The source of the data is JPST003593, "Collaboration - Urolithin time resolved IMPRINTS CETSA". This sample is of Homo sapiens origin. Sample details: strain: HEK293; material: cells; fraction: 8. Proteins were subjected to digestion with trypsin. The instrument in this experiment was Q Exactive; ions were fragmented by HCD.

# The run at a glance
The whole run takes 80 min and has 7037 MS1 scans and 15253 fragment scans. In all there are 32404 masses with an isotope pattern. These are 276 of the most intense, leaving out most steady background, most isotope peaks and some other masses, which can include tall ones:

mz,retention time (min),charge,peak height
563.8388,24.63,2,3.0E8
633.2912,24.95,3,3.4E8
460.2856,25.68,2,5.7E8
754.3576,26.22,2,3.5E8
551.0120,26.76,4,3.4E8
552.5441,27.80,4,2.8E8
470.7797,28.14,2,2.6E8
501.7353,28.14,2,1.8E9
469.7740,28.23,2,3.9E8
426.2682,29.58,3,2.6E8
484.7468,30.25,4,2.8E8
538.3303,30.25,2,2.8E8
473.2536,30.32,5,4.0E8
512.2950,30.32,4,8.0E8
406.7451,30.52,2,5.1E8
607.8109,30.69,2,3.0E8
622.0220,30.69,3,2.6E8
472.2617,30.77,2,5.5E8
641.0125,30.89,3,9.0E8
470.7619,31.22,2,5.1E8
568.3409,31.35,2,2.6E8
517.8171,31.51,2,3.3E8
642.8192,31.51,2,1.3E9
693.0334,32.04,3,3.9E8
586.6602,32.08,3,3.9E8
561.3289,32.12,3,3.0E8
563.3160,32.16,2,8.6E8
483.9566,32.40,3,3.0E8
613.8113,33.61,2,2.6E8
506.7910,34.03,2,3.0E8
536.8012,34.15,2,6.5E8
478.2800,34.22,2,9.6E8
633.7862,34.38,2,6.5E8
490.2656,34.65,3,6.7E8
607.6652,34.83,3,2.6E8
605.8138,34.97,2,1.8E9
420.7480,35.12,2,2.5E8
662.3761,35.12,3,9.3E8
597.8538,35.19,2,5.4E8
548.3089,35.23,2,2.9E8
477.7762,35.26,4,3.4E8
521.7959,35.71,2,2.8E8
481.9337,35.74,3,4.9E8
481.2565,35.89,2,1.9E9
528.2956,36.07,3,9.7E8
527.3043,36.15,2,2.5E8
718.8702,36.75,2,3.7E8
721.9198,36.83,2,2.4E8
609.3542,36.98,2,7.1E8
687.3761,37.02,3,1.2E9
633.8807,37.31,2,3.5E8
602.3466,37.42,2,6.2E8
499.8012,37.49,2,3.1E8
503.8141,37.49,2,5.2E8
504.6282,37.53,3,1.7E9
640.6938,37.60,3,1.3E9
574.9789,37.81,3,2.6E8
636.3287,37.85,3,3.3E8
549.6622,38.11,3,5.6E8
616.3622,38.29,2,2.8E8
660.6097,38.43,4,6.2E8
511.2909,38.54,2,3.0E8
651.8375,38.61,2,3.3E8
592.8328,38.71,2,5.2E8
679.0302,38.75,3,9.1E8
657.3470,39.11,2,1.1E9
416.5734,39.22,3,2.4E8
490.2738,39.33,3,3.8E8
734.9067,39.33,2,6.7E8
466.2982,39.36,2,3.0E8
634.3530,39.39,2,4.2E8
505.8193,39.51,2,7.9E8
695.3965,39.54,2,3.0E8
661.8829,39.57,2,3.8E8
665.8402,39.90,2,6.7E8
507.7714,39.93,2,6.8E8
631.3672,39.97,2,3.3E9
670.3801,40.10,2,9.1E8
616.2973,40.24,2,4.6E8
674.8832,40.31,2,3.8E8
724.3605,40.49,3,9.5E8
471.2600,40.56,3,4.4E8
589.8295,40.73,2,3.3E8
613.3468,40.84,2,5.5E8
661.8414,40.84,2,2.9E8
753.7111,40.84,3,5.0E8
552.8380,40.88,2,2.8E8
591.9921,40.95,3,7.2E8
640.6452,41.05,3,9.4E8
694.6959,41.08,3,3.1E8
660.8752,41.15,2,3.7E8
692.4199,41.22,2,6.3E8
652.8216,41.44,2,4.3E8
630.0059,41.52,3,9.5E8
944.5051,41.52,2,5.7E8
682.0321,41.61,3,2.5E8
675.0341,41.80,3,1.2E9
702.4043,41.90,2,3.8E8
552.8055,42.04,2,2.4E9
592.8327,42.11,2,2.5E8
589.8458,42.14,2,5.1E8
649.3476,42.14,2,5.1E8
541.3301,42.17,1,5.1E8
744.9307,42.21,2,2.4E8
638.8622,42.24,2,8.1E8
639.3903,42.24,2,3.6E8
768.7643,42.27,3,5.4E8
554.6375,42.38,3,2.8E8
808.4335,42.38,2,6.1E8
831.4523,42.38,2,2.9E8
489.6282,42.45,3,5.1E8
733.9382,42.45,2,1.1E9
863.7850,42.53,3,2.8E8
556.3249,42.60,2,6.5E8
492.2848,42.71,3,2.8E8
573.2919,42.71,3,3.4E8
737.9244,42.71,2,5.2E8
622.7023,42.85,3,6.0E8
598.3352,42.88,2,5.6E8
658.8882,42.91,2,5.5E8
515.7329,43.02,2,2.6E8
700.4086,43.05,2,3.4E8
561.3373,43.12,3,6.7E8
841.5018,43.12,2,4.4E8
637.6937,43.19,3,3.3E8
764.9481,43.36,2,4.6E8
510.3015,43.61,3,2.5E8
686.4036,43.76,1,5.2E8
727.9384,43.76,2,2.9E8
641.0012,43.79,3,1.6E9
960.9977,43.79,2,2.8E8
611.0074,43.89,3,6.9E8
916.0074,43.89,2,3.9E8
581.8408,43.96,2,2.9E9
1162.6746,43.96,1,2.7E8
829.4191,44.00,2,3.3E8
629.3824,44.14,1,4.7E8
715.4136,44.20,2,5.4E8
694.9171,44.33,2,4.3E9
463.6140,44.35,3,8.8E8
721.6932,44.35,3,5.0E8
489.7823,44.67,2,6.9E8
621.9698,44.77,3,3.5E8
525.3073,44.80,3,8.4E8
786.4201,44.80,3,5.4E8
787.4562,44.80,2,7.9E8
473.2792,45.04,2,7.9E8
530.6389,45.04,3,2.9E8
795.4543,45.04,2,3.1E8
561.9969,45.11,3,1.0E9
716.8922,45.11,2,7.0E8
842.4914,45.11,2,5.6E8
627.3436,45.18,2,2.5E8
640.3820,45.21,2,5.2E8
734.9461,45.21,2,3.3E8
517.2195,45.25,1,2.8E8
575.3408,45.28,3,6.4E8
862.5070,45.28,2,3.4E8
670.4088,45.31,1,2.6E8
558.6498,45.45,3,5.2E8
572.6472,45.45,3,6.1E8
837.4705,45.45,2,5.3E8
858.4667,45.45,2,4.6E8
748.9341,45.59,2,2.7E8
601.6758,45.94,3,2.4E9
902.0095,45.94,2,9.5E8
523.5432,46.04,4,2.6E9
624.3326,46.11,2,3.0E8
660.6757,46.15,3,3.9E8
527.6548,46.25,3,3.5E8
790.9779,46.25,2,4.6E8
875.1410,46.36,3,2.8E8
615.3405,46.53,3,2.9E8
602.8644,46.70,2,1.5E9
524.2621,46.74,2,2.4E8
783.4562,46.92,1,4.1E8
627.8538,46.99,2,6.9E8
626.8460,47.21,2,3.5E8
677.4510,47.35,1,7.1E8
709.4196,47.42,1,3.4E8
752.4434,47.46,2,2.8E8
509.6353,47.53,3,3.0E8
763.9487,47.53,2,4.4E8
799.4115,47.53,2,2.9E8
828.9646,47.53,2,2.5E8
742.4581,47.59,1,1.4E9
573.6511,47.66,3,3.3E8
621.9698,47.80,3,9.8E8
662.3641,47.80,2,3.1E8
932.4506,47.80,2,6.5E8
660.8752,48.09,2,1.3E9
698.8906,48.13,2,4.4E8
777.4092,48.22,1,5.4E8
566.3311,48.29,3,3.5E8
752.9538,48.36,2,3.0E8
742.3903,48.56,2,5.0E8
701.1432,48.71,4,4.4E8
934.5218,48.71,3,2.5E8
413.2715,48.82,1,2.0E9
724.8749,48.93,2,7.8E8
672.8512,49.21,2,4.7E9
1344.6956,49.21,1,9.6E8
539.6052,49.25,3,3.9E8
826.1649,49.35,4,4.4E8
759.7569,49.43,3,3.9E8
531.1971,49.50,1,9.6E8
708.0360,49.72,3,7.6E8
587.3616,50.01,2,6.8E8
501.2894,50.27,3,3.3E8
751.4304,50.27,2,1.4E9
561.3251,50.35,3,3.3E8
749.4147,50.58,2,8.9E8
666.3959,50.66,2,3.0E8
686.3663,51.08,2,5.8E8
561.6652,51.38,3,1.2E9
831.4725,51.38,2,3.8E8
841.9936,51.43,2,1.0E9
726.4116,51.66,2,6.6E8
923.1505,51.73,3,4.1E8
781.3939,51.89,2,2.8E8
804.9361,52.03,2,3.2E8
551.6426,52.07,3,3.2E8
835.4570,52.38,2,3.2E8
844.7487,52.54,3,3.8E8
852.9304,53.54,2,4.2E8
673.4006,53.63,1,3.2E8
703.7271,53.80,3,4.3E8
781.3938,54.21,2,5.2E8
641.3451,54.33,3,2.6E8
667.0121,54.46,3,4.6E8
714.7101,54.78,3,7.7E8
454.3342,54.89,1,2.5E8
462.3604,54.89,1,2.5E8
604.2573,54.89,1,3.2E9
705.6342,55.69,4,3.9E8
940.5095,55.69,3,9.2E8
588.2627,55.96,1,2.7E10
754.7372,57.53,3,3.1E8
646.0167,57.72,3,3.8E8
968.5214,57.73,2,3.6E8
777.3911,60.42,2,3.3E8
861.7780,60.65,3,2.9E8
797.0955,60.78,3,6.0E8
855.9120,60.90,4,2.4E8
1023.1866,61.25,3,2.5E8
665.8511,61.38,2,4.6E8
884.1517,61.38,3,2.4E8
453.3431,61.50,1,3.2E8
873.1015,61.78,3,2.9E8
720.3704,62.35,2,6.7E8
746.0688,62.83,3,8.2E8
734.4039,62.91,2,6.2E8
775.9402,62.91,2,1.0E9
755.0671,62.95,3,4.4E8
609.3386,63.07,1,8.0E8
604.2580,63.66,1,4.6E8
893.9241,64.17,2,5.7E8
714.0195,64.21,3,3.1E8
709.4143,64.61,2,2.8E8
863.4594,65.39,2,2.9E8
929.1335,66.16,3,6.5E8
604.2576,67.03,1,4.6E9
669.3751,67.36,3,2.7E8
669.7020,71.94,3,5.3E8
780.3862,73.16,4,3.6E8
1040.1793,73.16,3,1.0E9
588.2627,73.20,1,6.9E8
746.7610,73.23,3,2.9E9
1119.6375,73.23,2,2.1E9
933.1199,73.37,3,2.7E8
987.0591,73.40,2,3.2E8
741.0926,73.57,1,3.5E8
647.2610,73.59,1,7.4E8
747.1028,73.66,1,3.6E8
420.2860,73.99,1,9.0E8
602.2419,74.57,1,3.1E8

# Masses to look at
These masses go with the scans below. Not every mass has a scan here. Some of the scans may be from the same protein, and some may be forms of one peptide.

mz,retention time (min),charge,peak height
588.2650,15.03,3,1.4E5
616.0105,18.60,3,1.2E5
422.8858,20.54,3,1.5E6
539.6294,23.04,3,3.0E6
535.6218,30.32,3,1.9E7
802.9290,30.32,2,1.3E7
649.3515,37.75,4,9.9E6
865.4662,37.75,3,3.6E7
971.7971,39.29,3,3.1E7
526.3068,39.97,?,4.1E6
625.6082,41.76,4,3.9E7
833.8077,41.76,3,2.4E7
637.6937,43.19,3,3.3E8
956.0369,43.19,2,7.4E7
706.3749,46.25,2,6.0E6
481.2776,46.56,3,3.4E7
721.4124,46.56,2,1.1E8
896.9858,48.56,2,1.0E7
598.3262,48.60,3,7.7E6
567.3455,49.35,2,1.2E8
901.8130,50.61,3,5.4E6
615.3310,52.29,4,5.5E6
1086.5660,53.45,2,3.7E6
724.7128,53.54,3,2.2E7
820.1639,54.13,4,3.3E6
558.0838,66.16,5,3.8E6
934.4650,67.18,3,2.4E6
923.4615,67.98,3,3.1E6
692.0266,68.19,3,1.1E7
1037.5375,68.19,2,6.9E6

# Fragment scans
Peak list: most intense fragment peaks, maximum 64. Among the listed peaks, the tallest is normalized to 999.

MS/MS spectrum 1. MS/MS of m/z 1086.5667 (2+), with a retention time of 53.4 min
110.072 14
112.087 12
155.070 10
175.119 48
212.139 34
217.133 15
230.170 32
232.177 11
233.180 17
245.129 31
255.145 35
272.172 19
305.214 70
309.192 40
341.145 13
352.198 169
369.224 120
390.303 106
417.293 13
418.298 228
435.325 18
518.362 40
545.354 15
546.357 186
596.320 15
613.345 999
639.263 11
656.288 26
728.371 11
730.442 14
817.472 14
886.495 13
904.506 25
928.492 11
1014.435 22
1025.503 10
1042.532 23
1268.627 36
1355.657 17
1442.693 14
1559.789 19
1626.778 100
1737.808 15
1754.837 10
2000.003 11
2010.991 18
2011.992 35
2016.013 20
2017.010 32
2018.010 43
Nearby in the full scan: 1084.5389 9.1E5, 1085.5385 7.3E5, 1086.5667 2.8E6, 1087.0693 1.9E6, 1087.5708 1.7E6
Ion assignments: 175.119 [y1 +R], 272.172 [y2 +P], 369.224 [y3 +P], 613.345 [y5 +PF], 728.371 [y6 +D], 928.492 [y8 +SL], 1042.532 [y9 +N], 1268.627 [y11 +PE], 1355.657 [y12 +S], 1442.693 [y13 +S], 1626.778 [y15 +PS], 1754.837 [y16 +Q], 418.298 [b1 +[+304.2071]-L], 546.357 [b2 +Q], 730.442 [b4 +PS], 817.472 [b5 +S], 904.506 [b6 +S], 1559.789 [b12], 255.145 [y2-NH3], 352.198 [y3-NH3], 596.320 [y5-NH3], 1025.503 [y9-NH3], 1737.808 [y16-NH3], 886.495 [b6-H2O], 390.303 [a1], 518.362 [a2], 217.133 [PF-CO internal], 245.129 [PF internal], 341.145 [PEN internal], 656.288 [PENSLD internal], 112.087 [R-NH3 immonium], 305.214 [cleaved tag]
Best hit: [+304.2071]-LQPSSSPENSLDPFPPR 99%

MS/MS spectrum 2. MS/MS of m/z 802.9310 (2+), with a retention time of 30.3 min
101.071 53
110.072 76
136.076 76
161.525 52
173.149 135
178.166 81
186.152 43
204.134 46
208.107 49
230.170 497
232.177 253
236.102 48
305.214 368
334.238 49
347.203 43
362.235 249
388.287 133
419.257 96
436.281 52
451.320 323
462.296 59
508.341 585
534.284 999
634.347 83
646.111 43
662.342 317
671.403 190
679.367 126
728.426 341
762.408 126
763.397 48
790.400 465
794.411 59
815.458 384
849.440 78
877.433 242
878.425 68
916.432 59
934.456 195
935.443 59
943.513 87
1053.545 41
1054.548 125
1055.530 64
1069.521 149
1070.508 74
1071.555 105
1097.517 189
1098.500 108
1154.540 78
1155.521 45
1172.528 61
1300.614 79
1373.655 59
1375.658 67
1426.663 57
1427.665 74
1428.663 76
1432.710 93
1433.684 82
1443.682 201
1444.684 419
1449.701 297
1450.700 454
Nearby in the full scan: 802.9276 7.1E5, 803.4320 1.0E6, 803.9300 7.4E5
Ion assignments: 451.320 [y1 +K[+304.2071]], 508.341 [y2 +G], 671.403 [y3 +Y], 728.426 [y4 +G], 815.458 [y5 +S], 943.513 [y6 +Q], 362.235 [b1 +[+304.2071]-G], 419.257 [b2 +G], 534.284 [b3 +D], 662.342 [b4 +Q], 790.400 [b5 +Q], 877.433 [b6 +S], 934.456 [b7 +G], 1097.517 [b8 +Y], 1154.540 [b9 +G], 1054.548 [y7-NH3], 334.238 [a1], 634.347 [a4], 762.408 [a5], 849.440 [a6], 1069.521 [a8], 794.411 [prec-NH3++], 101.071 [Q immonium], 136.076 [Y immonium], 305.214 [cleaved tag]
Best hit: [+304.2071]-GGDQQSGYGK[+304.2071] 99%

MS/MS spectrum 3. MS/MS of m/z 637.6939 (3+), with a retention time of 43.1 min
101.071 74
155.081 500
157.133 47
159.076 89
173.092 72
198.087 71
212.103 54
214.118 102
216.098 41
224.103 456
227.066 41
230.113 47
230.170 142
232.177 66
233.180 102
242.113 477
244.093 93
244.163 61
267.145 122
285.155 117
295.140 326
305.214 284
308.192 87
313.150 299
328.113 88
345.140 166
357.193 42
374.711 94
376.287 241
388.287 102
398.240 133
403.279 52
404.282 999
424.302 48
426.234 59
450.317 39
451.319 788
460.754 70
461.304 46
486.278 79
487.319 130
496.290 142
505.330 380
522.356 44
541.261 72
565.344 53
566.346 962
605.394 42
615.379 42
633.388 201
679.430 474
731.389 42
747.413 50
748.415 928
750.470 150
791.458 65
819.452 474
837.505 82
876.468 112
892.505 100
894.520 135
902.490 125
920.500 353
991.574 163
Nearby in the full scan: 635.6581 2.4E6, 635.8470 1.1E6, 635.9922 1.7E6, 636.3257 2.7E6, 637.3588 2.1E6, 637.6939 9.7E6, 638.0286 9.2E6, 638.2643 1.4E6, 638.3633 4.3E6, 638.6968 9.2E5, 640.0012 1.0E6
Ion assignments: 451.319 [y1 +K[+304.2071]], 566.346 [y2 +D], 679.430 [y3 +L], 750.470 [y4 +A], 837.505 [y5 +S], 894.520 [y6 +G], 991.574 [y7 +P], 496.290 [y7++], 404.282 [b1 +[+304.2071]-V], 505.330 [b2 +T], 633.388 [b3 +Q], 748.415 [b4 +D], 819.452 [b5 +A], 920.500 [b6 +T], 487.319 [b2-H2O], 615.379 [b3-H2O], 731.389 [b4-NH3], 902.490 [b6-H2O], 376.287 [a1], 605.394 [a3], 791.458 [a5], 892.505 [a6], 155.081 [PG internal], 159.076 [SA internal], 173.092 [AT internal], 198.087 [GSA-H2O internal], 212.103 [TQ-H2O internal], 216.098 [GSA internal], 224.103 [PGS-H2O internal], 230.113 [TQ internal], 242.113 [PGS internal], 244.093 [QD internal], 313.150 [PGSA internal], 345.140 [TQD internal], 426.234 [PGSAL internal], 541.261 [PGSALD internal], 101.071 [Q immonium], 305.214 [cleaved tag]
Best hit: [+304.2071]-VTQDATPGSALDK[+304.2071] 99%

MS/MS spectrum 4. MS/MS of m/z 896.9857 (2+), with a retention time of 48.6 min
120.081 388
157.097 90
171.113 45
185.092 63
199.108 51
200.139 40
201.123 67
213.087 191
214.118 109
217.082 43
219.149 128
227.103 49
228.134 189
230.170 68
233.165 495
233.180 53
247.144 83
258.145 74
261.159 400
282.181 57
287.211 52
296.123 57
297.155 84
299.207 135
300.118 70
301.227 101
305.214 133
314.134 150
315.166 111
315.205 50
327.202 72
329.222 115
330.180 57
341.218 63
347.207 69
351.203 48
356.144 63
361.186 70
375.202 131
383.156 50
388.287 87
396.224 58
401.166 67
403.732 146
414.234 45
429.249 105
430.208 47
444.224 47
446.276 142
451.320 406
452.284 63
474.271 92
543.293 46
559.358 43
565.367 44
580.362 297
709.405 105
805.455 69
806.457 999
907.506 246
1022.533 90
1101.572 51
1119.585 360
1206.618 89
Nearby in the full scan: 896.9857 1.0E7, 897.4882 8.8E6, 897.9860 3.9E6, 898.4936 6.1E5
Ion assignments: 451.320 [y1 +K[+304.2071]], 580.362 [y2 +E], 709.405 [y3 +E], 806.457 [y4 +P], 907.506 [y5 +T], 1022.533 [y6 +D], 1119.585 [y7 +P], 1206.618 [y8 +S], 261.159 [b2 +IF], 474.271 [b5 +VGG], 1101.572 [y7-H2O], 233.165 [a2], 446.276 [a5], 157.097 [VG internal], 171.113 [GL internal], 185.092 [SP internal], 199.108 [TP internal], 201.123 [LS internal], 213.087 [PD internal], 214.118 [VGG internal], 217.082 [DT internal], 219.149 [FV-CO internal], 227.103 [PE internal], 228.134 [GGL internal], 247.144 [FV internal], 258.145 [GLS internal], 296.123 [PDT-H2O internal], 300.118 [SPD internal], 314.134 [PDT internal], 315.166 [GGLS internal], 327.202 [VGGL internal], 356.144 [PEE internal], 361.186 [FVGG internal], 401.166 [SPDT internal], 120.081 [F immonium], 305.214 [cleaved tag]
Best hit: IFVGGLSPDTPEEK[+304.2071] 99%

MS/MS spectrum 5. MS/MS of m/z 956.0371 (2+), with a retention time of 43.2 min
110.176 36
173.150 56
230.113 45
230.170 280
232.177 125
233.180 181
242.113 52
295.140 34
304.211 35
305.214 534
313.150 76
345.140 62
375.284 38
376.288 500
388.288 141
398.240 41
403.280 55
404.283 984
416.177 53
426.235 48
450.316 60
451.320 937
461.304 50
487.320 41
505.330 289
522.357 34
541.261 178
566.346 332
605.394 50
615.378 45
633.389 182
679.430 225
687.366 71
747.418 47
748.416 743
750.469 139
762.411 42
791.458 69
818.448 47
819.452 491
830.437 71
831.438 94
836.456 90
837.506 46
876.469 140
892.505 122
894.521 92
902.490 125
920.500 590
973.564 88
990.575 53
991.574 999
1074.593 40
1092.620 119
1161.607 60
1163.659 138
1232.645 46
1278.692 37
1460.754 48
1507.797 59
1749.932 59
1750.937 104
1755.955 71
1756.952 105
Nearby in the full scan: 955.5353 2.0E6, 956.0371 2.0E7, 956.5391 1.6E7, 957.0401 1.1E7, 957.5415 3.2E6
Same neutral mass as scan 3, in a different charge state and at about the same time. Shared peaks include that scan's b6, y1, y2, y3, y4, y5, y6 and y7.
Ion assignments: 451.320 [y1 +K[+304.2071]], 566.346 [y2 +D], 679.430 [y3 +L], 750.469 [y4 +A], 837.506 [y5 +S], 894.521 [y6 +G], 991.574 [y7 +P], 1092.620 [y8 +T], 1163.659 [y9 +A], 1278.692 [y10 +D], 1507.797 [y12 +TQ], 404.283 [b1 +[+304.2071]-V], 505.330 [b2 +T], 633.389 [b3 +Q], 748.416 [b4 +D], 819.452 [b5 +A], 920.500 [b6 +T], 1161.607 [b9 +PGS], 1232.645 [b10 +A], 1460.754 [b12 +LD], 973.564 [y7-H2O], 487.320 [b2-H2O], 615.378 [b3-H2O], 902.490 [b6-H2O], 376.288 [a1], 605.394 [a3], 791.458 [a5], 892.505 [a6], 230.113 [TQ internal], 242.113 [PGS internal], 313.150 [PGSA internal], 345.140 [TQD internal], 416.177 [TQDA internal], 426.235 [PGSAL internal], 541.261 [PGSALD internal], 305.214 [cleaved tag]
Best hit: [+304.2071]-VTQDATPGSALDK[+304.2071] 99%

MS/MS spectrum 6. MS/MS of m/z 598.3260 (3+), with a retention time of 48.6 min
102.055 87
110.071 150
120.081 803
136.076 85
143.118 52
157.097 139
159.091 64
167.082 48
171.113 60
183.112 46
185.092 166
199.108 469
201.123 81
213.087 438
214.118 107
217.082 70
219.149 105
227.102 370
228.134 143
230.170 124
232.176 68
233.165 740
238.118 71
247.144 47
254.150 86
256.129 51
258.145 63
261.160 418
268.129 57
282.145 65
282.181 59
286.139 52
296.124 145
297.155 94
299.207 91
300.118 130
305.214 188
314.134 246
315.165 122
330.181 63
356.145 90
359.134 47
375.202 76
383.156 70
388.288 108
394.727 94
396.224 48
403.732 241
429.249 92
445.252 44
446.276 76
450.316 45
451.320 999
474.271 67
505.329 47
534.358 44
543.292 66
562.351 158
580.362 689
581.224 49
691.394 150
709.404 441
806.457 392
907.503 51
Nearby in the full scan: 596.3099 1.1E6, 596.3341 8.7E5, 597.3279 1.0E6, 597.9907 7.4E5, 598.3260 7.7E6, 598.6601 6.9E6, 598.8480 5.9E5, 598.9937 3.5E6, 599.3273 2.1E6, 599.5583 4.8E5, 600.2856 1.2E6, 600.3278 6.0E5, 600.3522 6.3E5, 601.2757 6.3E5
The same neutral mass as scan 4, in a different charge state and at about the same time. Shared peaks include that scan's b2, b5, y1, y2, y3, y4 and y5.
Ion assignments: 451.320 [y1 +K[+304.2071]], 580.362 [y2 +E], 709.404 [y3 +E], 806.457 [y4 +P], 403.732 [y4++], 907.503 [y5 +T], 261.160 [b2 +IF], 474.271 [b5 +VGG], 562.351 [y2-H2O], 691.394 [y3-H2O], 394.727 [y4-H2O++], 445.252 [y5-H2O++], 233.165 [a2], 446.276 [a5], 143.118 [GL-CO internal], 157.097 [VG internal], 167.082 [SP-H2O internal], 171.113 [GL internal], 183.112 [LS-H2O internal], 185.092 [SP internal], 199.108 [TP internal], 201.123 [LS internal], 213.087 [PD internal], 214.118 [VGG internal], 217.082 [DT internal], 219.149 [FV-CO internal], 227.102 [PE internal], 228.134 [GGL internal], 247.144 [FV internal], 258.145 [GLS internal], 296.124 [PDT-H2O internal], 300.118 [SPD internal], 314.134 [PDT internal], 315.165 [GGLS internal], 356.145 [PEE internal], 102.055 [E immonium], 120.081 [F immonium], 305.214 [cleaved tag]
Best hit: IFVGGLSPDTPEEK[+304.2071] 99%

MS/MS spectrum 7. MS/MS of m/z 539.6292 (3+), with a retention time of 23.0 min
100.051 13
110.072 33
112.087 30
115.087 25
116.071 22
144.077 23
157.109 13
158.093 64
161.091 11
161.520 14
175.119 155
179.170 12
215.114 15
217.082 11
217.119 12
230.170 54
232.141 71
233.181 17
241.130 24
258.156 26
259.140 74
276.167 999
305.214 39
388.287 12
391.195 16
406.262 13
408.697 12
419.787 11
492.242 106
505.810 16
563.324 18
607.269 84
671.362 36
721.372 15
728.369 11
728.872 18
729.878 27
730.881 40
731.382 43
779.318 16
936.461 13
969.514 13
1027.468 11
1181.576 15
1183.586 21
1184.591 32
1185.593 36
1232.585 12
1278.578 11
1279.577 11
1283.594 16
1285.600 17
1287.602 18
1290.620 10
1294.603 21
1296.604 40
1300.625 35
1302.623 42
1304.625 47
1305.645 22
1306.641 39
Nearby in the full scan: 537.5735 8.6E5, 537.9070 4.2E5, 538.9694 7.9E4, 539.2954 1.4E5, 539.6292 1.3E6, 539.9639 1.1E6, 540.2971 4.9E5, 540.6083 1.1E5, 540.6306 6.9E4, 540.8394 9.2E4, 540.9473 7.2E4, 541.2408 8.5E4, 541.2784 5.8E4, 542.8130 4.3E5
Ion assignments: 175.119 [y1 +R], 276.167 [y2 +T], 391.195 [y3 +D], 492.242 [y4 +T], 607.269 [y5 +D], 779.318 [y7 +GD], 406.262 [b1 +[+304.2071]-T], 419.787 [b2++ +K[+304.2071]], 505.810 [b4++ +GD], 563.324 [b5++ +D], 671.362 [b7++ +TD], 157.109 [y1-H2O], 158.093 [y1-NH3], 258.156 [y2-H2O], 259.140 [y2-NH3], 217.082 [DT internal], 112.087 [R-NH3 immonium], 305.214 [cleaved tag]
Best hit: [+304.2071]-TK[+304.2071]GDDTDTR 99%

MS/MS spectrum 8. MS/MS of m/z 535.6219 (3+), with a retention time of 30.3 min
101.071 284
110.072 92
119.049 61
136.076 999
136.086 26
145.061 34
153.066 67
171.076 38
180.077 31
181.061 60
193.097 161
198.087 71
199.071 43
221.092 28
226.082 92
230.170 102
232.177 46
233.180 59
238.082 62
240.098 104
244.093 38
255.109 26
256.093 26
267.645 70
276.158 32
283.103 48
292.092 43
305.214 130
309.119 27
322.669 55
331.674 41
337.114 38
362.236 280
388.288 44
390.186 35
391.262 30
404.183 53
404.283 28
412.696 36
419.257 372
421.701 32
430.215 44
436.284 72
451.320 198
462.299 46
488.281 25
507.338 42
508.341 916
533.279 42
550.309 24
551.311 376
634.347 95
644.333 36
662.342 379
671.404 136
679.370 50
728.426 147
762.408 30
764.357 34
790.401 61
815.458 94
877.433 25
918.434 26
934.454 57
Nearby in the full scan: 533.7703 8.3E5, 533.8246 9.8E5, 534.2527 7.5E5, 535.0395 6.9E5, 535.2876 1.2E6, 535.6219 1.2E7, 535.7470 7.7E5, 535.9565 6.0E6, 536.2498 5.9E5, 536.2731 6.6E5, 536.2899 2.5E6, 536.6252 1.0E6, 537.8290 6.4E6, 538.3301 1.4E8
The same neutral mass as scan 2, in a different charge state and at about the same time. Recurring here: scan 2's b5, b6, b7, y1, y2, y3, y4 and y5.
Ion assignments: 451.320 [y1 +K[+304.2071]], 508.341 [y2 +G], 671.404 [y3 +Y], 728.426 [y4 +G], 815.458 [y5 +S], 362.236 [b1 +[+304.2071]-G], 419.257 [b2 +G], 662.342 [b4 +DQ], 790.401 [b5 +Q], 877.433 [b6 +S], 934.454 [b7 +G], 644.333 [b4-H2O], 391.262 [a2], 634.347 [a4], 762.408 [a5], 145.061 [SG internal], 193.097 [GY-CO internal], 221.092 [GY internal], 244.093 [DQ internal], 101.071 [Q immonium], 136.076 [Y immonium], 305.214 [cleaved tag]
Best hit: [+304.2071]-GGDQQSGYGK[+304.2071] 99%

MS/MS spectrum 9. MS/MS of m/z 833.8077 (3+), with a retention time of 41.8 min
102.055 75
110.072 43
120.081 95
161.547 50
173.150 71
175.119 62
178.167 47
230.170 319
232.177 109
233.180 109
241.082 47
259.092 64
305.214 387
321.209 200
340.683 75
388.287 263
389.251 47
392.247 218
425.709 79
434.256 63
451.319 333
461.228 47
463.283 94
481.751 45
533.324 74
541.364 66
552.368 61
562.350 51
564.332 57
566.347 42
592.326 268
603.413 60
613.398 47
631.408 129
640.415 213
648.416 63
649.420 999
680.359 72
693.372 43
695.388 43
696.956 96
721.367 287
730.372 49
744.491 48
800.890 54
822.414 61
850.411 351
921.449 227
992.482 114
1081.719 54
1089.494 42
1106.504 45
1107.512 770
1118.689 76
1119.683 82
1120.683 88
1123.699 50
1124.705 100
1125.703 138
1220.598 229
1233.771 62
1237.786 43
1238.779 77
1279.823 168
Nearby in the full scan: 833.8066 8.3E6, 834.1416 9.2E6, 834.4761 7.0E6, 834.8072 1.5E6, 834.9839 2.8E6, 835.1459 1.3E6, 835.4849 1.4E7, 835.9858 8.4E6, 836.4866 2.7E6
Ion assignments: 451.319 [y1 +K[+304.2071]], 552.368 [y2 +T], 649.420 [y3 +P], 1081.719 [y4 +K[+304.2071]], 541.364 [y4++], 1279.823 [y6 +PT], 640.415 [y6++], 696.956 [y7++ +L], 392.247 [b1 +[+304.2071]-S], 463.283 [b2 +A], 592.326 [b3 +E], 721.367 [b4 +E], 850.411 [b5 +E], 921.449 [b6 +A], 992.482 [b7 +A], 1107.512 [b8 +D], 1220.598 [b9 +L], 631.408 [y3-H2O], 1089.494 [b8-H2O], 564.332 [a3], 693.372 [a4], 822.414 [a5], 241.082 [EE-H2O internal], 259.092 [EE internal], 744.491 [LPTK[+304.2071] internal], 102.055 [E immonium], 305.214 [cleaved tag]
Best hit: [+304.2071]-SAEEEAADLPTK[+304.2071]PTK[+304.2071] 99%

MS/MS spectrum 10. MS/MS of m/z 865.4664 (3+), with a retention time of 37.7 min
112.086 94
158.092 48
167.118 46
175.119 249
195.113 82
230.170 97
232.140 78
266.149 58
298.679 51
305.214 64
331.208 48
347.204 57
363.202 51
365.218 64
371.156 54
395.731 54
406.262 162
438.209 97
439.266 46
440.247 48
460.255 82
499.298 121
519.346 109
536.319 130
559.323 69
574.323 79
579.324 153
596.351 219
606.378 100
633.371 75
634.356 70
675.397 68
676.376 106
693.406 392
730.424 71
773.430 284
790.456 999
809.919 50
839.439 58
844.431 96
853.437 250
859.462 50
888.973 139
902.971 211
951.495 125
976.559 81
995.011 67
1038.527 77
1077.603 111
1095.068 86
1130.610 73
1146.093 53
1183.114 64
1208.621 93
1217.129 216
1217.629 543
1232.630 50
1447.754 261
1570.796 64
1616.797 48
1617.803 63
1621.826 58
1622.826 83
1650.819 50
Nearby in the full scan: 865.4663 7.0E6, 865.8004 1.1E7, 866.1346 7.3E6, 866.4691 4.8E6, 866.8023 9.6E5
Ion assignments: 175.119 [y1 +R], 232.140 [y2 +G], 331.208 [y3 +V], 499.298 [y5 +PA], 596.351 [y6 +P], 298.679 [y6++], 347.204 [y7++ +P], 395.731 [y8++ +P], 976.559 [y10 +SV], 1077.603 [y11 +T], 1447.754 [y15], 995.011 [y20++], 1038.527 [y21++ +S], 1095.068 [y22++ +L], 406.262 [b1 +[+304.2071]-T], 519.346 [b2 +L], 606.378 [b3 +S], 693.406 [b4 +S], 790.456 [b5 +P], 574.323 [b8++ +SNR], 809.919 [b13++], 853.437 [b14++ +S], 902.971 [b15++ +V], 951.495 [b16++ +P], 158.092 [y1-NH3], 579.324 [y6-NH3], 676.376 [y7-NH3], 773.430 [y8-NH3], 675.397 [b4-H2O], 1130.610 [b8-NH3], 844.431 [b14-H2O++], 167.118 [PP-CO internal], 195.113 [PP internal], 266.149 [PPA internal], 363.202 [PPPA internal], 365.218 [PPAV internal], 371.156 [PSGE internal], 460.255 [PPPPA internal], 559.323 [PPPPAV internal], 112.086 [R-NH3 immonium], 305.214 [cleaved tag]
Best hit: [+304.2071]-TLSSPSNRPSGETSVPPPPAVGR 99%

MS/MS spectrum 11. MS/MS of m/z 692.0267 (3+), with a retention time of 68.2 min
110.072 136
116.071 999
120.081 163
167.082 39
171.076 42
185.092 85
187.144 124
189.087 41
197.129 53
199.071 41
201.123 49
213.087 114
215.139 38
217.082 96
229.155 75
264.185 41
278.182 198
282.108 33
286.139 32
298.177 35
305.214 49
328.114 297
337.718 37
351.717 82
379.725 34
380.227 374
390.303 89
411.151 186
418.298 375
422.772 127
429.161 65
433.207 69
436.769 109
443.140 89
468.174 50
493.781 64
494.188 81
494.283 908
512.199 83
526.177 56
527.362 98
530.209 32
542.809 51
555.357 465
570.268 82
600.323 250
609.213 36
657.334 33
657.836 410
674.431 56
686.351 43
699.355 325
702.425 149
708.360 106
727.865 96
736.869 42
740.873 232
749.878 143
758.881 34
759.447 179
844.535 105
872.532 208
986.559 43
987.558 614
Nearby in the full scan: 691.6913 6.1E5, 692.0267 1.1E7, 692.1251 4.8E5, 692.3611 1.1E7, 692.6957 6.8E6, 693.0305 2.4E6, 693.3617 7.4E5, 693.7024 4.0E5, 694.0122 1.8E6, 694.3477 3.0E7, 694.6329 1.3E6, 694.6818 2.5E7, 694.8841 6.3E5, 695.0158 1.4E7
Ion assignments: 116.071 [y1 +P], 229.155 [y2 +L], 418.298 [b1 +[+304.2071]-L], 555.357 [b2 +H], 278.182 [b2++], 702.425 [b3 +F], 351.717 [b3++], 759.447 [b4 +G], 380.227 [b4++], 872.532 [b5 +I], 436.769 [b5++], 987.558 [b6 +D], 494.283 [b6++], 542.809 [b7++ +P], 600.323 [b8++ +D], 657.836 [b9++ +D], 708.360 [b10++ +T], 758.881 [b11++ +T], 699.355 [b10-H2O++], 749.878 [b11-H2O++], 390.303 [a1], 527.362 [a2], 674.431 [a3], 844.535 [a5], 686.351 [prec-NH3+++], 185.092 [DP-CO internal], 187.144 [TI-CO internal], 189.087 [DT-CO internal], 197.129 [TI-H2O internal], 199.071 [DT-H2O internal], 213.087 [DP internal], 215.139 [TI internal], 217.082 [DT internal], 286.139 [GID internal], 328.114 [DPD internal], 429.161 [PDDT internal], 433.207 [FGID internal], 443.140 [DPDD internal], 530.209 [PDDTT internal], 110.072 [H immonium], 120.081 [F immonium], 305.214 [cleaved tag]
Best hit: [+304.2071]-LHFGIDPDDTTITDLP 99%

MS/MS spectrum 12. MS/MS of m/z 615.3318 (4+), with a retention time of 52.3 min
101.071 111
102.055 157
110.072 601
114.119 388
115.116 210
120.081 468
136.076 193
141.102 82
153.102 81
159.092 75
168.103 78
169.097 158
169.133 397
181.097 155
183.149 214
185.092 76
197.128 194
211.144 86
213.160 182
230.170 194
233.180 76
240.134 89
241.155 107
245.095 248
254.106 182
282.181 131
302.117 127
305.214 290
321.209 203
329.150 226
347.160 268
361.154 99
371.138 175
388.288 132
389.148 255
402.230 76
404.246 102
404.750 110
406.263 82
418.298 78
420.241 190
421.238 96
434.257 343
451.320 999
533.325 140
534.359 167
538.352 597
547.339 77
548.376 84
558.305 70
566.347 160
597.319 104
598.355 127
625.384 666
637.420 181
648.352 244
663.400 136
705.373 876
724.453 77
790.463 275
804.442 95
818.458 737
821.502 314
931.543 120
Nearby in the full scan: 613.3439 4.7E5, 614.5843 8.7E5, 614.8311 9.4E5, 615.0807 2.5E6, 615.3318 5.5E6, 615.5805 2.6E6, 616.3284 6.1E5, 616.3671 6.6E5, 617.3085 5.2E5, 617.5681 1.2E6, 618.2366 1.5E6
Ion assignments: 451.320 [y1 +K[+304.2071]], 538.352 [y2 +S], 625.384 [y3 +S], 724.453 [y4 +V], 821.502 [y5 +P], 434.257 [b1 +[+304.2071]-E], 533.325 [b2 +V], 648.352 [b3 +D], 705.373 [b4 +G], 818.458 [b5 +L], 931.543 [b6 +L], 406.263 [a1], 790.463 [a5], 302.117 [PM[+15.9949]G internal], 389.148 [PM[+15.9949]GS internal], 102.055 [E immonium], 305.214 [cleaved tag]
Best hit: [+304.2071]-EVDGLLTSEPM[+15.9949]GSPVSSK[+304.2071] with an M+1 precursor 99%

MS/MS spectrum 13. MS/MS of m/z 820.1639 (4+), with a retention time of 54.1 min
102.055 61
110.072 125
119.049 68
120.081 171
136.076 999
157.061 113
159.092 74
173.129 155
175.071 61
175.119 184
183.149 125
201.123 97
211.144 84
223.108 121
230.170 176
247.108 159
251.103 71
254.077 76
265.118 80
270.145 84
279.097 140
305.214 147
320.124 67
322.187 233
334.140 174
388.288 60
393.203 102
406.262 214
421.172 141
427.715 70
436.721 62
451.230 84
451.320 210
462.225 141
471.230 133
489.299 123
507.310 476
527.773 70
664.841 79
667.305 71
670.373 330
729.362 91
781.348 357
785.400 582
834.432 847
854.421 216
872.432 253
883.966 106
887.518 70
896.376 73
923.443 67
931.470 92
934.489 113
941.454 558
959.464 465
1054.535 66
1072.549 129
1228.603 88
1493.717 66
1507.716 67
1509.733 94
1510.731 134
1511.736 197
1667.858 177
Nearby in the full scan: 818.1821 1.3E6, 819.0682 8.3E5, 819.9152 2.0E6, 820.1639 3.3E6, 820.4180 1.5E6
Ion assignments: 175.119 [y1 +R], 322.187 [y2 +F], 451.230 [y3 +E], 667.305 [y5 +SE], 781.348 [y6 +N], 896.376 [y7 +D], 664.841 [y8++ +K[+304.2071]], 729.362 [y9++ +E], 1667.858 [y11 +PL], 834.432 [y11++], 883.966 [y12++ +V], 934.489 [y13++ +T], 406.262 [b1 +[+304.2071]-T], 507.310 [b2 +T], 670.373 [b3 +Y], 785.400 [b4 +D], 872.432 [b5 +S], 959.464 [b6 +S], 1072.549 [b7 +L], 1510.731 [b11], 489.299 [b2-H2O], 854.421 [b5-H2O], 941.454 [b6-H2O], 1054.535 [b7-H2O], 1228.603 [b9-H2O], 931.470 [a6], 157.061 [SS-H2O internal], 173.129 [SL-CO internal], 175.071 [SS internal], 183.149 [PL-CO internal], 201.123 [SL internal], 211.144 [PL internal], 223.108 [SY-CO internal], 247.108 [TY-H2O internal], 251.103 [SY internal], 265.118 [TY internal], 279.097 [YD internal], 887.518 [PLEK[+304.2071]D internal], 102.055 [E immonium], 120.081 [F immonium], 136.076 [Y immonium], 305.214 [cleaved tag], 1511.736 [b11 13C]
Best hit: [+304.2071]-TTYDSSLSSYTVPLEK[+304.2071]DNSEEFR with an M+1 precursor 99%

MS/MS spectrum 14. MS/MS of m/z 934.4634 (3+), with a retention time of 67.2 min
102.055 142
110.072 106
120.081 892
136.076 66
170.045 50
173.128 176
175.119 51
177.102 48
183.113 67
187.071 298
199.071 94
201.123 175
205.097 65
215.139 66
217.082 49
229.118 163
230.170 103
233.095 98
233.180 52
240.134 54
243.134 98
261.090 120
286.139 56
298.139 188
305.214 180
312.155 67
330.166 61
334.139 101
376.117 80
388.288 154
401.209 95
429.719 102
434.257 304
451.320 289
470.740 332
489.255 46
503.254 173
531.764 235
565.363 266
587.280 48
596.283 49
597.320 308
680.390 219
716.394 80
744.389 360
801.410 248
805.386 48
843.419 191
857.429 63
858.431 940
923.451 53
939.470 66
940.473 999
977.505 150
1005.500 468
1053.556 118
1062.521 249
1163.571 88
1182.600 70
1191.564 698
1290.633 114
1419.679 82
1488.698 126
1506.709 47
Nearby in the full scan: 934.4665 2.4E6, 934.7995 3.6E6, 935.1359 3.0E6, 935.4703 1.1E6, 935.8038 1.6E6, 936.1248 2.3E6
Ion assignments: 451.320 [y1 +K[+304.2071]], 565.363 [y2 +N], 680.390 [y3 +D], 843.419 [y4 +M[+31.9898]], 940.473 [y5 +P], 470.740 [y5++], 1053.556 [y6 +L], 1182.600 [y7 +E], 434.257 [b1 +[+304.2071]-E], 597.320 [b2 +Y], 744.389 [b3 +F], 801.410 [b4 +G], 858.431 [b5 +G], 1005.500 [b6 +F], 1062.521 [b7 +G], 1191.564 [b8 +E], 1290.633 [b9 +V], 1419.679 [b10 +E], 1506.709 [b11 +S], 923.451 [y5-NH3], 1488.698 [b11-H2O], 716.394 [a3], 977.505 [a6], 1163.571 [a8], 173.128 [SI-CO internal], 177.102 [FG-CO internal], 183.113 [SI-H2O internal], 187.071 [GE internal], 199.071 [ES-H2O internal], 201.123 [SI internal], 205.097 [FG internal], 215.139 [IE-CO internal], 217.082 [ES internal], 229.118 [EV internal], 233.095 [PM[+31.9898]-CO internal], 243.134 [IE internal], 261.090 [PM[+31.9898] internal], 286.139 [GEV internal], 312.155 [ESI-H2O internal], 330.166 [ESI internal], 334.139 [FGE internal], 376.117 [PM[+31.9898]D internal], 102.055 [E immonium], 120.081 [F immonium], 136.076 [Y immonium], 305.214 [cleaved tag]
Best hit: [+304.2071]-EYFGGFGEVESIELPM[+31.9898]DNK[+304.2071] 90%

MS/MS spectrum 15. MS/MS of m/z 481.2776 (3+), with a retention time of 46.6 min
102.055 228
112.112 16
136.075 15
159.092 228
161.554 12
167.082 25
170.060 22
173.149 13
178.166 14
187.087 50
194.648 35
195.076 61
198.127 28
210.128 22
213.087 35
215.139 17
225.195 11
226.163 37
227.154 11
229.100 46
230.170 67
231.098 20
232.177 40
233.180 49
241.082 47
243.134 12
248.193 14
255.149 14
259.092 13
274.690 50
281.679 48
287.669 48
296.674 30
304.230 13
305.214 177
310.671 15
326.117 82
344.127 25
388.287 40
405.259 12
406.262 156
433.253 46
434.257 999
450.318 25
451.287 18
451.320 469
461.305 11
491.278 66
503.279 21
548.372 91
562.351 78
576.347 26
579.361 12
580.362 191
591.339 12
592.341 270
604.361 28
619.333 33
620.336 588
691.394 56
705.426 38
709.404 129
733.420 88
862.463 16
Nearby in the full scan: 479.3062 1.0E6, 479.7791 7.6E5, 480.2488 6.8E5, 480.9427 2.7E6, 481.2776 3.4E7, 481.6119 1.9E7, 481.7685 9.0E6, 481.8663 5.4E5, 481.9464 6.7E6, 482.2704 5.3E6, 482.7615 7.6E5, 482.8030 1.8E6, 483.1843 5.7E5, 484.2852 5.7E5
Ion assignments: 451.320 [y1 +K[+304.2071]], 226.163 [y1++], 580.362 [y2 +E], 709.404 [y3 +E], 620.336 [b3 +[+304.2071]-MPS], 733.420 [b4 +I], 862.463 [b5 +E], 562.351 [y2-H2O], 281.679 [y2-H2O++], 691.394 [y3-H2O], 592.341 [a3], 705.426 [a4], 102.055 [E immonium], 305.214 [cleaved tag]
Best hit: [+304.2071]-MPSIEEK[+304.2071] 85%

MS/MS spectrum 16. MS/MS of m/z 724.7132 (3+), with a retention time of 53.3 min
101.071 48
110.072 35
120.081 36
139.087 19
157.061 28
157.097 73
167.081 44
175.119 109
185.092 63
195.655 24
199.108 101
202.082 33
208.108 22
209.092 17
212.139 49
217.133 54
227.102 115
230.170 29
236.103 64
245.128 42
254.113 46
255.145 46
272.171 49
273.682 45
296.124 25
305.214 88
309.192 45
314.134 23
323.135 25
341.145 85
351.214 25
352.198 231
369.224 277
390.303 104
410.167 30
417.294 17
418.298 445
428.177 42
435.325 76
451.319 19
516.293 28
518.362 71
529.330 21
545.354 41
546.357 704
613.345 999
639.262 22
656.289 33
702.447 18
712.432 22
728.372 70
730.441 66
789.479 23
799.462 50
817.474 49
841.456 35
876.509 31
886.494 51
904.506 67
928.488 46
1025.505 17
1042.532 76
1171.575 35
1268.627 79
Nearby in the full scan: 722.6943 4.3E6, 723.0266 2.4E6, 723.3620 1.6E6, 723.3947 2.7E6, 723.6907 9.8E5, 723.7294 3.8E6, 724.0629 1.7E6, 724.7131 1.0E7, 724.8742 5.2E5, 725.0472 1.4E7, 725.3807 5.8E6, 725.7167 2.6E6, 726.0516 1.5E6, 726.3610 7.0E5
Same neutral mass as scan 1, in a different charge state and at about the same time. Recurring here: scan 1's y1, y2, y3, y5, y6, y8, y9 and y11.
Ion assignments: 175.119 [y1 +R], 272.171 [y2 +P], 369.224 [y3 +P], 516.293 [y4 +F], 613.345 [y5 +P], 728.372 [y6 +D], 841.456 [y7 +L], 928.488 [y8 +S], 1042.532 [y9 +N], 1171.575 [y10 +E], 1268.627 [y11 +P], 418.298 [b1 +[+304.2071]-L], 546.357 [b2 +Q], 730.441 [b4 +PS], 817.474 [b5 +S], 904.506 [b6 +S], 255.145 [y2-NH3], 351.214 [y3-H2O], 352.198 [y3-NH3], 1025.505 [y9-NH3], 529.330 [b2-NH3], 712.432 [b4-H2O], 799.462 [b5-H2O], 886.494 [b6-H2O], 390.303 [a1], 518.362 [a2], 702.447 [a4], 789.479 [a5], 876.509 [a6], 157.097 [PS-CO internal], 167.081 [PS-H2O internal], 185.092 [PS internal], 199.108 [PE-CO internal], 202.082 [NS internal], 209.092 [PE-H2O internal], 217.133 [PF-CO internal], 227.102 [PE internal], 245.128 [PF internal], 296.124 [SPE-H2O internal], 314.134 [SPE internal], 323.135 [PEN-H2O internal], 341.145 [PEN internal], 428.177 [SPEN internal], 656.289 [PENSLD internal], 101.071 [Q immonium], 120.081 [F immonium], 305.214 [cleaved tag]
Best hit: [+304.2071]-LQPSSSPENSLDPFPPR 99%

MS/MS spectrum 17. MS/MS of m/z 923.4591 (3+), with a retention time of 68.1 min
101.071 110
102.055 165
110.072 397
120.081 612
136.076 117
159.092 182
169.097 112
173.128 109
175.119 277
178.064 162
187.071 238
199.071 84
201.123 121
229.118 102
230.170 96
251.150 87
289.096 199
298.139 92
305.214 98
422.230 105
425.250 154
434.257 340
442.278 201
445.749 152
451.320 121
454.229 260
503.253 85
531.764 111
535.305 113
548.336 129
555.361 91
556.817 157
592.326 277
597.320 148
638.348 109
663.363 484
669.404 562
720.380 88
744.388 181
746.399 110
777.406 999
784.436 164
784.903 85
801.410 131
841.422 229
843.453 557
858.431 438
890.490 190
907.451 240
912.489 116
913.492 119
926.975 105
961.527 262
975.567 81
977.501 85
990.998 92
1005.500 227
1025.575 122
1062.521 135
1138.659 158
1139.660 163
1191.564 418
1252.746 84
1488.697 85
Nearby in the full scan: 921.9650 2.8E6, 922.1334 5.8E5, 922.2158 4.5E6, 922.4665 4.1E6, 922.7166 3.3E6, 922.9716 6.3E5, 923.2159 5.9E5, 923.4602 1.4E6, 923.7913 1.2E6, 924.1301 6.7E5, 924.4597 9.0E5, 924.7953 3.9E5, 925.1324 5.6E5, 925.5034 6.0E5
Relative to scan 14, the neutral mass is about 33.01 Da lighter. The peaks in common include scan 14's b2, b3, b4, b5, b6, b7, b8 and y1. Shifted by that mass, divided by the ion's charge: scan 14's y5 to 907.451, y5++ to 454.229.
Ion assignments: 451.320 [y1 +K[+304.2071]], 548.336 [y2 +N[-17.0265]], 663.363 [y3 +D], 907.451 [y5 +PM[+15.9949]], 454.229 [y5++], 434.257 [b1 +[+304.2071]-E], 597.320 [b2 +Y], 744.388 [b3 +F], 801.410 [b4 +G], 858.431 [b5 +G], 1005.500 [b6 +F], 1062.521 [b7 +G], 1191.564 [b8 +E], 746.399 [y4-CH4SO], 843.453 [y5-CH4SO], 422.230 [y5-CH4SO++], 1488.697 [b11-H2O], 977.501 [a6], 102.055 [E immonium], 120.081 [F immonium], 136.076 [Y immonium], 305.214 [cleaved tag]
Best hit: [+304.2071]-EYFGGFGEVESIELPM[+15.9949]DN[-17.0265]K[+304.2071] 75%

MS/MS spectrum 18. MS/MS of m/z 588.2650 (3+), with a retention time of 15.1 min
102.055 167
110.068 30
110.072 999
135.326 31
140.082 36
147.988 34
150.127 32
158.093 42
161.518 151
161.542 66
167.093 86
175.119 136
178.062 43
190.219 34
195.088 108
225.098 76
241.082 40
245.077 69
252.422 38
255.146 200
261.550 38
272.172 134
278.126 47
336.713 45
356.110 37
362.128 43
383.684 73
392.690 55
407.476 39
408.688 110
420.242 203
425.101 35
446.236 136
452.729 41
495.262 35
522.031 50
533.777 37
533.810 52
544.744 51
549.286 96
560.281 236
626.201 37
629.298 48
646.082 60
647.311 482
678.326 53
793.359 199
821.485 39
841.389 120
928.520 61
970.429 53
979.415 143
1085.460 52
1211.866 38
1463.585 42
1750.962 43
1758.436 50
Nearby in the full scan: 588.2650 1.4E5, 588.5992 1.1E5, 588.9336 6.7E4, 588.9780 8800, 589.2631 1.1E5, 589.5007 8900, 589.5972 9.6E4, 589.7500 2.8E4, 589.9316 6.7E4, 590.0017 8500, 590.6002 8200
Ion assignments: 175.119 [y1 +R], 272.172 [y2 +P], 446.236 [y4 +SS], 560.281 [y5 +N], 647.311 [y6 +S], 392.690 [y7++ +H], 841.389 [y8 +G], 970.429 [y9 +E], 1085.460 [y10 +D], 420.242 [b1 +[+304.2071]-N[+0.9840]], 549.286 [b2 +E], 678.326 [b3 +E], 793.359 [b4 +D], 979.415 [b6 +EG], 158.093 [y1-NH3], 255.146 [y2-NH3], 629.298 [y6-H2O], 383.684 [y7-H2O++], 167.093 [GH-CO internal], 195.088 [GH internal], 225.098 [HS internal], 245.077 [ED internal], 102.055 [E immonium], 110.072 [H immonium]
Best hit: [+304.2071]-N[+0.9840]EEDEGHSNSSPR 99%

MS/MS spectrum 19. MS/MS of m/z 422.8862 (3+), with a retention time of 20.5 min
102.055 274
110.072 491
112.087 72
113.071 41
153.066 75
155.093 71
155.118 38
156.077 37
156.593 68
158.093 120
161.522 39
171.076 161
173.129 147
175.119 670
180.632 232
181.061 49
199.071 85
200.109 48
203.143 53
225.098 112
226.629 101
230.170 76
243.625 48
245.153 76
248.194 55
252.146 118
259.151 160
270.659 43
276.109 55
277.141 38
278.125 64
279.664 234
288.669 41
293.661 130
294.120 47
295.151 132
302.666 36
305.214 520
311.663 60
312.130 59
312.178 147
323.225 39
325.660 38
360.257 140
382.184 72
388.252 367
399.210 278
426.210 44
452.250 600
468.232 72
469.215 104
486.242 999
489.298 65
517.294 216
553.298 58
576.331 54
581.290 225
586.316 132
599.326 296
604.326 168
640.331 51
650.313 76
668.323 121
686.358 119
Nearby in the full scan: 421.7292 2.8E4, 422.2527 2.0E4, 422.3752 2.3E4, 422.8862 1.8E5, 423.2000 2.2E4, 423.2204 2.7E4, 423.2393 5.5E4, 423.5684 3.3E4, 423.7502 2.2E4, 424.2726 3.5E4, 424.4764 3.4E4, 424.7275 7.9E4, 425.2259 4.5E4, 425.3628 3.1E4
Ion assignments: 175.119 [y1 +R], 312.178 [y2 +H], 156.593 [y2++], 399.210 [y3 +S], 200.109 [y3++], 486.242 [y4 +S], 243.625 [y4++], 599.326 [y5 +L], 686.358 [y6 +S], 452.250 [b1 +[+304.2071]-M[+15.9949]], 581.290 [b2 +E], 668.323 [b3 +S], 158.093 [y1-NH3], 295.151 [y2-NH3], 382.184 [y3-NH3], 468.232 [y4-H2O], 469.215 [y4-NH3], 517.294 [b2-CH4SO], 604.326 [b3-CH4SO], 650.313 [b3-H2O], 553.298 [a2], 640.331 [a3], 225.098 [SH internal], 294.120 [SSH-H2O internal], 312.130 [SSH internal], 102.055 [E immonium], 110.072 [H immonium], 112.087 [R-NH3 immonium], 305.214 [cleaved tag]
Best hit: [+304.2071]-M[+15.9949]ESLSSHR 99%

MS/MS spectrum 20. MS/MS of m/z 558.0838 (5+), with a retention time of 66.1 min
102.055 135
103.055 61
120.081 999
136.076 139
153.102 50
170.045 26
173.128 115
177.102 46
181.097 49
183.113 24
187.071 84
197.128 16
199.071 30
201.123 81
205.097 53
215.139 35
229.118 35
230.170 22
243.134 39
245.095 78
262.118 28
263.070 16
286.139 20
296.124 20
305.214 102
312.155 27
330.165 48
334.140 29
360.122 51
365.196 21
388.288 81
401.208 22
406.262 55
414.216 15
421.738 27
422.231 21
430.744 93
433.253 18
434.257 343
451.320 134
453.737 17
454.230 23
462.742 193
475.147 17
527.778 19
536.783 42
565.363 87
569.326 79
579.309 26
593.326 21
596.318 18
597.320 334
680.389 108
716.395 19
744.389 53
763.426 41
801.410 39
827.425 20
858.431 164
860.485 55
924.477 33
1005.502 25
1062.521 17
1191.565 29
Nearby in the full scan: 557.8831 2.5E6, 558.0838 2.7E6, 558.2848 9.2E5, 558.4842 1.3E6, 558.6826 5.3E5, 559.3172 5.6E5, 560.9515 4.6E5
Ion assignments: 451.320 [y1 +K[+304.2071]], 565.363 [y2 +N], 680.389 [y3 +D], 827.425 [y4 +M[+15.9949]], 414.216 [y4++], 924.477 [y5 +P], 462.742 [y5++], 434.257 [b1 +[+304.2071]-E], 597.320 [b2 +Y], 744.389 [b3 +F], 801.410 [b4 +G], 858.431 [b5 +G], 1005.502 [b6 +F], 1062.521 [b7 +G], 1191.565 [b8 +E], 763.426 [y4-CH4SO], 860.485 [y5-CH4SO], 430.744 [y5-CH4SO++], 453.737 [y5-H2O++], 454.230 [y5-NH3++], 579.309 [b2-H2O], 406.262 [a1], 569.326 [a2], 716.395 [a3], 173.128 [SI-CO internal], 177.102 [FG-CO internal], 183.113 [SI-H2O internal], 187.071 [GE internal], 201.123 [SI internal], 205.097 [FG internal], 215.139 [IE-CO internal], 229.118 [EV internal], 243.134 [IE internal], 245.095 [PM[+15.9949] internal], 262.118 [FGG internal], 263.070 [M[+15.9949]D internal], 286.139 [GEV internal], 312.155 [ESI-H2O internal], 330.165 [ESI internal], 334.140 [FGE internal], 360.122 [PM[+15.9949]D internal], 102.055 [E immonium], 120.081 [F immonium], 136.076 [Y immonium], 305.214 [cleaved tag]
Best hit: [+304.2071]-EYFGGFGEVESIELPM[+15.9949]DNK[+304.2071] with an M+1 precursor 99%

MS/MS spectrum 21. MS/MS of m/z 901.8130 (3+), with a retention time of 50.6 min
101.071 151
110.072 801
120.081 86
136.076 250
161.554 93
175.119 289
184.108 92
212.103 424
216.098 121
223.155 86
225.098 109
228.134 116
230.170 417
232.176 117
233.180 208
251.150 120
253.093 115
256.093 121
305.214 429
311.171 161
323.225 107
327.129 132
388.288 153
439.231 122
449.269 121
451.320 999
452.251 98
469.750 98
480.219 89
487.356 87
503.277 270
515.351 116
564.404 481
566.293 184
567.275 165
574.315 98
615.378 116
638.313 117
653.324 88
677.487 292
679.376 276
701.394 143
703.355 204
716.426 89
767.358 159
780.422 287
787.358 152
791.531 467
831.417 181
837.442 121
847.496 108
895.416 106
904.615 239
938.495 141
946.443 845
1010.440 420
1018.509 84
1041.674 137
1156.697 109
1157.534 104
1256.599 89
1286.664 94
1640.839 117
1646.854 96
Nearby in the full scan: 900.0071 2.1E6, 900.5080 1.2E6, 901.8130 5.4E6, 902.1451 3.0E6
Ion assignments: 451.320 [y1 +K[+304.2071]], 564.404 [y2 +L], 677.487 [y3 +L], 791.531 [y4 +N], 904.615 [y5 +L], 1041.674 [y6 +H], 1156.697 [y7 +D], 847.496 [y12++], 452.251 [b1 +[+304.2071]-M[+15.9949]], 567.275 [b2 +D], 638.313 [b3 +A], 767.358 [b4 +E], 895.416 [b5 +Q], 1010.440 [b6 +D], 503.277 [b2-CH4SO], 574.315 [b3-CH4SO], 703.355 [b4-CH4SO], 831.417 [b5-CH4SO], 946.443 [b6-CH4SO], 1157.534 [b8-CH4SO], 1256.599 [b9-CH4SO], 311.171 [PNV internal], 327.129 [DPN internal], 439.231 [PNVQ internal], 480.219 [QVDH internal], 653.324 [PNVQVD internal], 101.071 [Q immonium], 110.072 [H immonium], 305.214 [cleaved tag]
Best hit: [+304.2071]-M[+15.9949]DAEQDPNVQVDHLNLLK[+304.2071] 99%

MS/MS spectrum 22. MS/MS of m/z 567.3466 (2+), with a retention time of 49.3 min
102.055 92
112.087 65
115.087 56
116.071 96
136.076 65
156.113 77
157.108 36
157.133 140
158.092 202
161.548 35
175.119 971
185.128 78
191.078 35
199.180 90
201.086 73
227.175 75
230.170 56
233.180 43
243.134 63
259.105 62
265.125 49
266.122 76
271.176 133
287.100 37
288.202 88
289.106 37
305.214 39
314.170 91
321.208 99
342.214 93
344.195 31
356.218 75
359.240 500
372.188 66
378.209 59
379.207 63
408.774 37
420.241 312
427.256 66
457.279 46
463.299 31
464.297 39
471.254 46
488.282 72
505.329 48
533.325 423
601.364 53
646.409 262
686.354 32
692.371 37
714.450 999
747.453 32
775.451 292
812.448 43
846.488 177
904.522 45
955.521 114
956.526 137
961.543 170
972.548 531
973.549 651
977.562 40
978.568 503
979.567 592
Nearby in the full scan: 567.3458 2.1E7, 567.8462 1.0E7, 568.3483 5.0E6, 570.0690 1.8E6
Ion assignments: 175.119 [y1 +R], 288.202 [y2 +L], 359.240 [y3 +A], 488.282 [y4 +E], 601.364 [y5 +L], 714.450 [y6 +L], 420.241 [b1 +[+304.2071]-D], 533.325 [b2 +L], 646.409 [b3 +L], 775.451 [b4 +E], 846.488 [b5 +A], 157.108 [y1-H2O], 158.092 [y1-NH3], 271.176 [y2-NH3], 342.214 [y3-NH3], 471.254 [y4-NH3], 505.329 [a2], 747.453 [a4], 157.133 [AL-CO internal], 185.128 [AL internal], 199.180 [LL-CO internal], 201.086 [EA internal], 227.175 [LL internal], 243.134 [LE internal], 314.170 [LEA internal], 356.218 [LLE internal], 427.256 [LLEA internal], 102.055 [E immonium], 112.087 [R-NH3 immonium], 305.214 [cleaved tag]
Best hit: [+304.2071]-DLLEALR 85%; alternatively [+304.2071]-DLIEAIR 10%
The I/L forms fit the peaks equally well.

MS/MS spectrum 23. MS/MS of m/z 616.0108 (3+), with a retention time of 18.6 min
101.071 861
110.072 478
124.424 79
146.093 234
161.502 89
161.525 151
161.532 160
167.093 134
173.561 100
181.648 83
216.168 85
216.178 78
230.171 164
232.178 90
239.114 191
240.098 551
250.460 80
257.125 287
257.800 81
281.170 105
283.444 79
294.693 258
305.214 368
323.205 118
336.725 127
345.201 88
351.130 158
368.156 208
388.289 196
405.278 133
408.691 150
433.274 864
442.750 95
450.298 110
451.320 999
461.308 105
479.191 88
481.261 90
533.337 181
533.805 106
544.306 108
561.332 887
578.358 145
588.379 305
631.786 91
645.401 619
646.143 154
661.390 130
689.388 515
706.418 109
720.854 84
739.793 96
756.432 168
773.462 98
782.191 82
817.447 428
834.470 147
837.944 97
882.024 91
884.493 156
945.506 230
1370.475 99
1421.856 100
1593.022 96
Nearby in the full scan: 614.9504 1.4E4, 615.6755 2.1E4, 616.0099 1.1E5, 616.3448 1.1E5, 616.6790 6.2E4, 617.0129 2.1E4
Ion assignments: 451.320 [y1 +K[+304.2071]], 588.379 [y2 +H], 294.693 [y2++], 645.401 [y3 +G], 323.205 [y3++], 773.462 [y4 +Q], 433.274 [b1 +[+304.2071]-Q], 561.332 [b2 +Q], 689.388 [b3 +Q], 817.447 [b4 +Q], 945.506 [b5 +Q], 756.432 [y4-NH3], 884.493 [y5-NH3], 442.750 [y5-NH3++], 544.306 [b2-NH3], 405.278 [a1], 533.337 [a2], 661.390 [a3], 257.125 [QQ internal], 101.071 [Q immonium], 110.072 [H immonium], 305.214 [cleaved tag]
Best hit: [+304.2071]-QQQQQQQGHK[+304.2071] 99%

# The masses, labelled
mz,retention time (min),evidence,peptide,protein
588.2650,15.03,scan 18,[+304.2071]-N[+0.9840]EEDEGHSNSSPR,HNRNPD
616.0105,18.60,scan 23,[+304.2071]-QQQQQQQGHK[+304.2071],NUCB1
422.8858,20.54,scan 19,[+304.2071]-M[+15.9949]ESLSSHR,TP53BP1
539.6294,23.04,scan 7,[+304.2071]-TK[+304.2071]GDDTDTR,TP53BP1
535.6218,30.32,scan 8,[+304.2071]-GGDQQSGYGK[+304.2071],a variant or close relative of HNRNPD
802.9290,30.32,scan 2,[+304.2071]-GGDQQSGYGK[+304.2071],a variant or close relative of HNRNPD
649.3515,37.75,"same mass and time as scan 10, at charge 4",[+304.2071]-TLSSPSNRPSGETSVPPPPAVGR,ATXN2L
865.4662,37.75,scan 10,[+304.2071]-TLSSPSNRPSGETSVPPPPAVGR,ATXN2L
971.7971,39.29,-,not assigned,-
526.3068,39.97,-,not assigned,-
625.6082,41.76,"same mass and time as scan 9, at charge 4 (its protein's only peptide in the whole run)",[+304.2071]-SAEEEAADLPTK[+304.2071]PTK[+304.2071],PCNP (rests on one peptide)
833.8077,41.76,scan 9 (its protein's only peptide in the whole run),[+304.2071]-SAEEEAADLPTK[+304.2071]PTK[+304.2071],PCNP (rests on one peptide)
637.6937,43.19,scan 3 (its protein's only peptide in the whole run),[+304.2071]-VTQDATPGSALDK[+304.2071],HMGCS1 (rests on one peptide)
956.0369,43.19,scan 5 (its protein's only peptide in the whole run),[+304.2071]-VTQDATPGSALDK[+304.2071],HMGCS1 (rests on one peptide)
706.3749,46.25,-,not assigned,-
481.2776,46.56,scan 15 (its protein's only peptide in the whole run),[+304.2071]-MPSIEEK[+304.2071],ZNF462 (rests on one peptide)
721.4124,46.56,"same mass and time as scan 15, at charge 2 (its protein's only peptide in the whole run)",[+304.2071]-MPSIEEK[+304.2071],ZNF462 (rests on one peptide)
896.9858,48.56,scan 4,IFVGGLSPDTPEEK[+304.2071],HNRNPD
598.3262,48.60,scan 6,IFVGGLSPDTPEEK[+304.2071],HNRNPD
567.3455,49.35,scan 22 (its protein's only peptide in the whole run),[+304.2071]-DLLEALR,ITPRIP (or a close relative) (rests on one peptide)
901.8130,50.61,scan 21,[+304.2071]-M[+15.9949]DAEQDPNVQVDHLNLLK[+304.2071],NUCB1
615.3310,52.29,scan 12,[+304.2071]-EVDGLLTSEPM[+15.9949]GSPVSSK[+304.2071] with an M+1 precursor,ATXN2L
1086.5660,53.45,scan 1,[+304.2071]-LQPSSSPENSLDPFPPR,ATXN2L
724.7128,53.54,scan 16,[+304.2071]-LQPSSSPENSLDPFPPR,ATXN2L
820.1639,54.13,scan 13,[+304.2071]-TTYDSSLSSYTVPLEK[+304.2071]DNSEEFR with an M+1 precursor,ATXN2L
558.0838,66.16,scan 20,[+304.2071]-EYFGGFGEVESIELPM[+15.9949]DNK[+304.2071] with an M+1 precursor,HNRNPD
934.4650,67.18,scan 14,[+304.2071]-EYFGGFGEVESIELPM[+31.9898]DNK[+304.2071],HNRNPD
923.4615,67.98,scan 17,[+304.2071]-EYFGGFGEVESIELPM[+15.9949]DN[-17.0265]K[+304.2071] (uncertain),"HNRNPD, if the peptide is right"
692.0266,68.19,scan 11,[+304.2071]-LHFGIDPDDTTITDLP,ASRGL1
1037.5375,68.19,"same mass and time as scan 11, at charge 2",[+304.2071]-LHFGIDPDDTTITDLP,ASRGL1

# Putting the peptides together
- Scans 1, 10, 12, 13 and 16: 4 peptides of Ataxin-2-like protein (ATXN2L, Q8WWM7). These scans cover residues 268-290, 421-443, 554-570 and 582-599 of its 1075 residues.
- Scans 2, 4, 6, 8, 14, 18 and 20: 4 peptides of Heterogeneous nuclear ribonucleoprotein D0 (HNRNPD, Q14103) or of its close relatives. Scan 17 may belong here too.
- Scans 7 and 19: 2 peptides of TP53-binding protein 1 (TP53BP1, Q12888). These scans cover residues 528-535 and 586-594 of its 1972 residues.
- Scans 21 and 23: 2 peptides of Nucleobindin-1 (NUCB1, Q02818). These scans cover residues 119-136 and 401-410 of its 461 residues.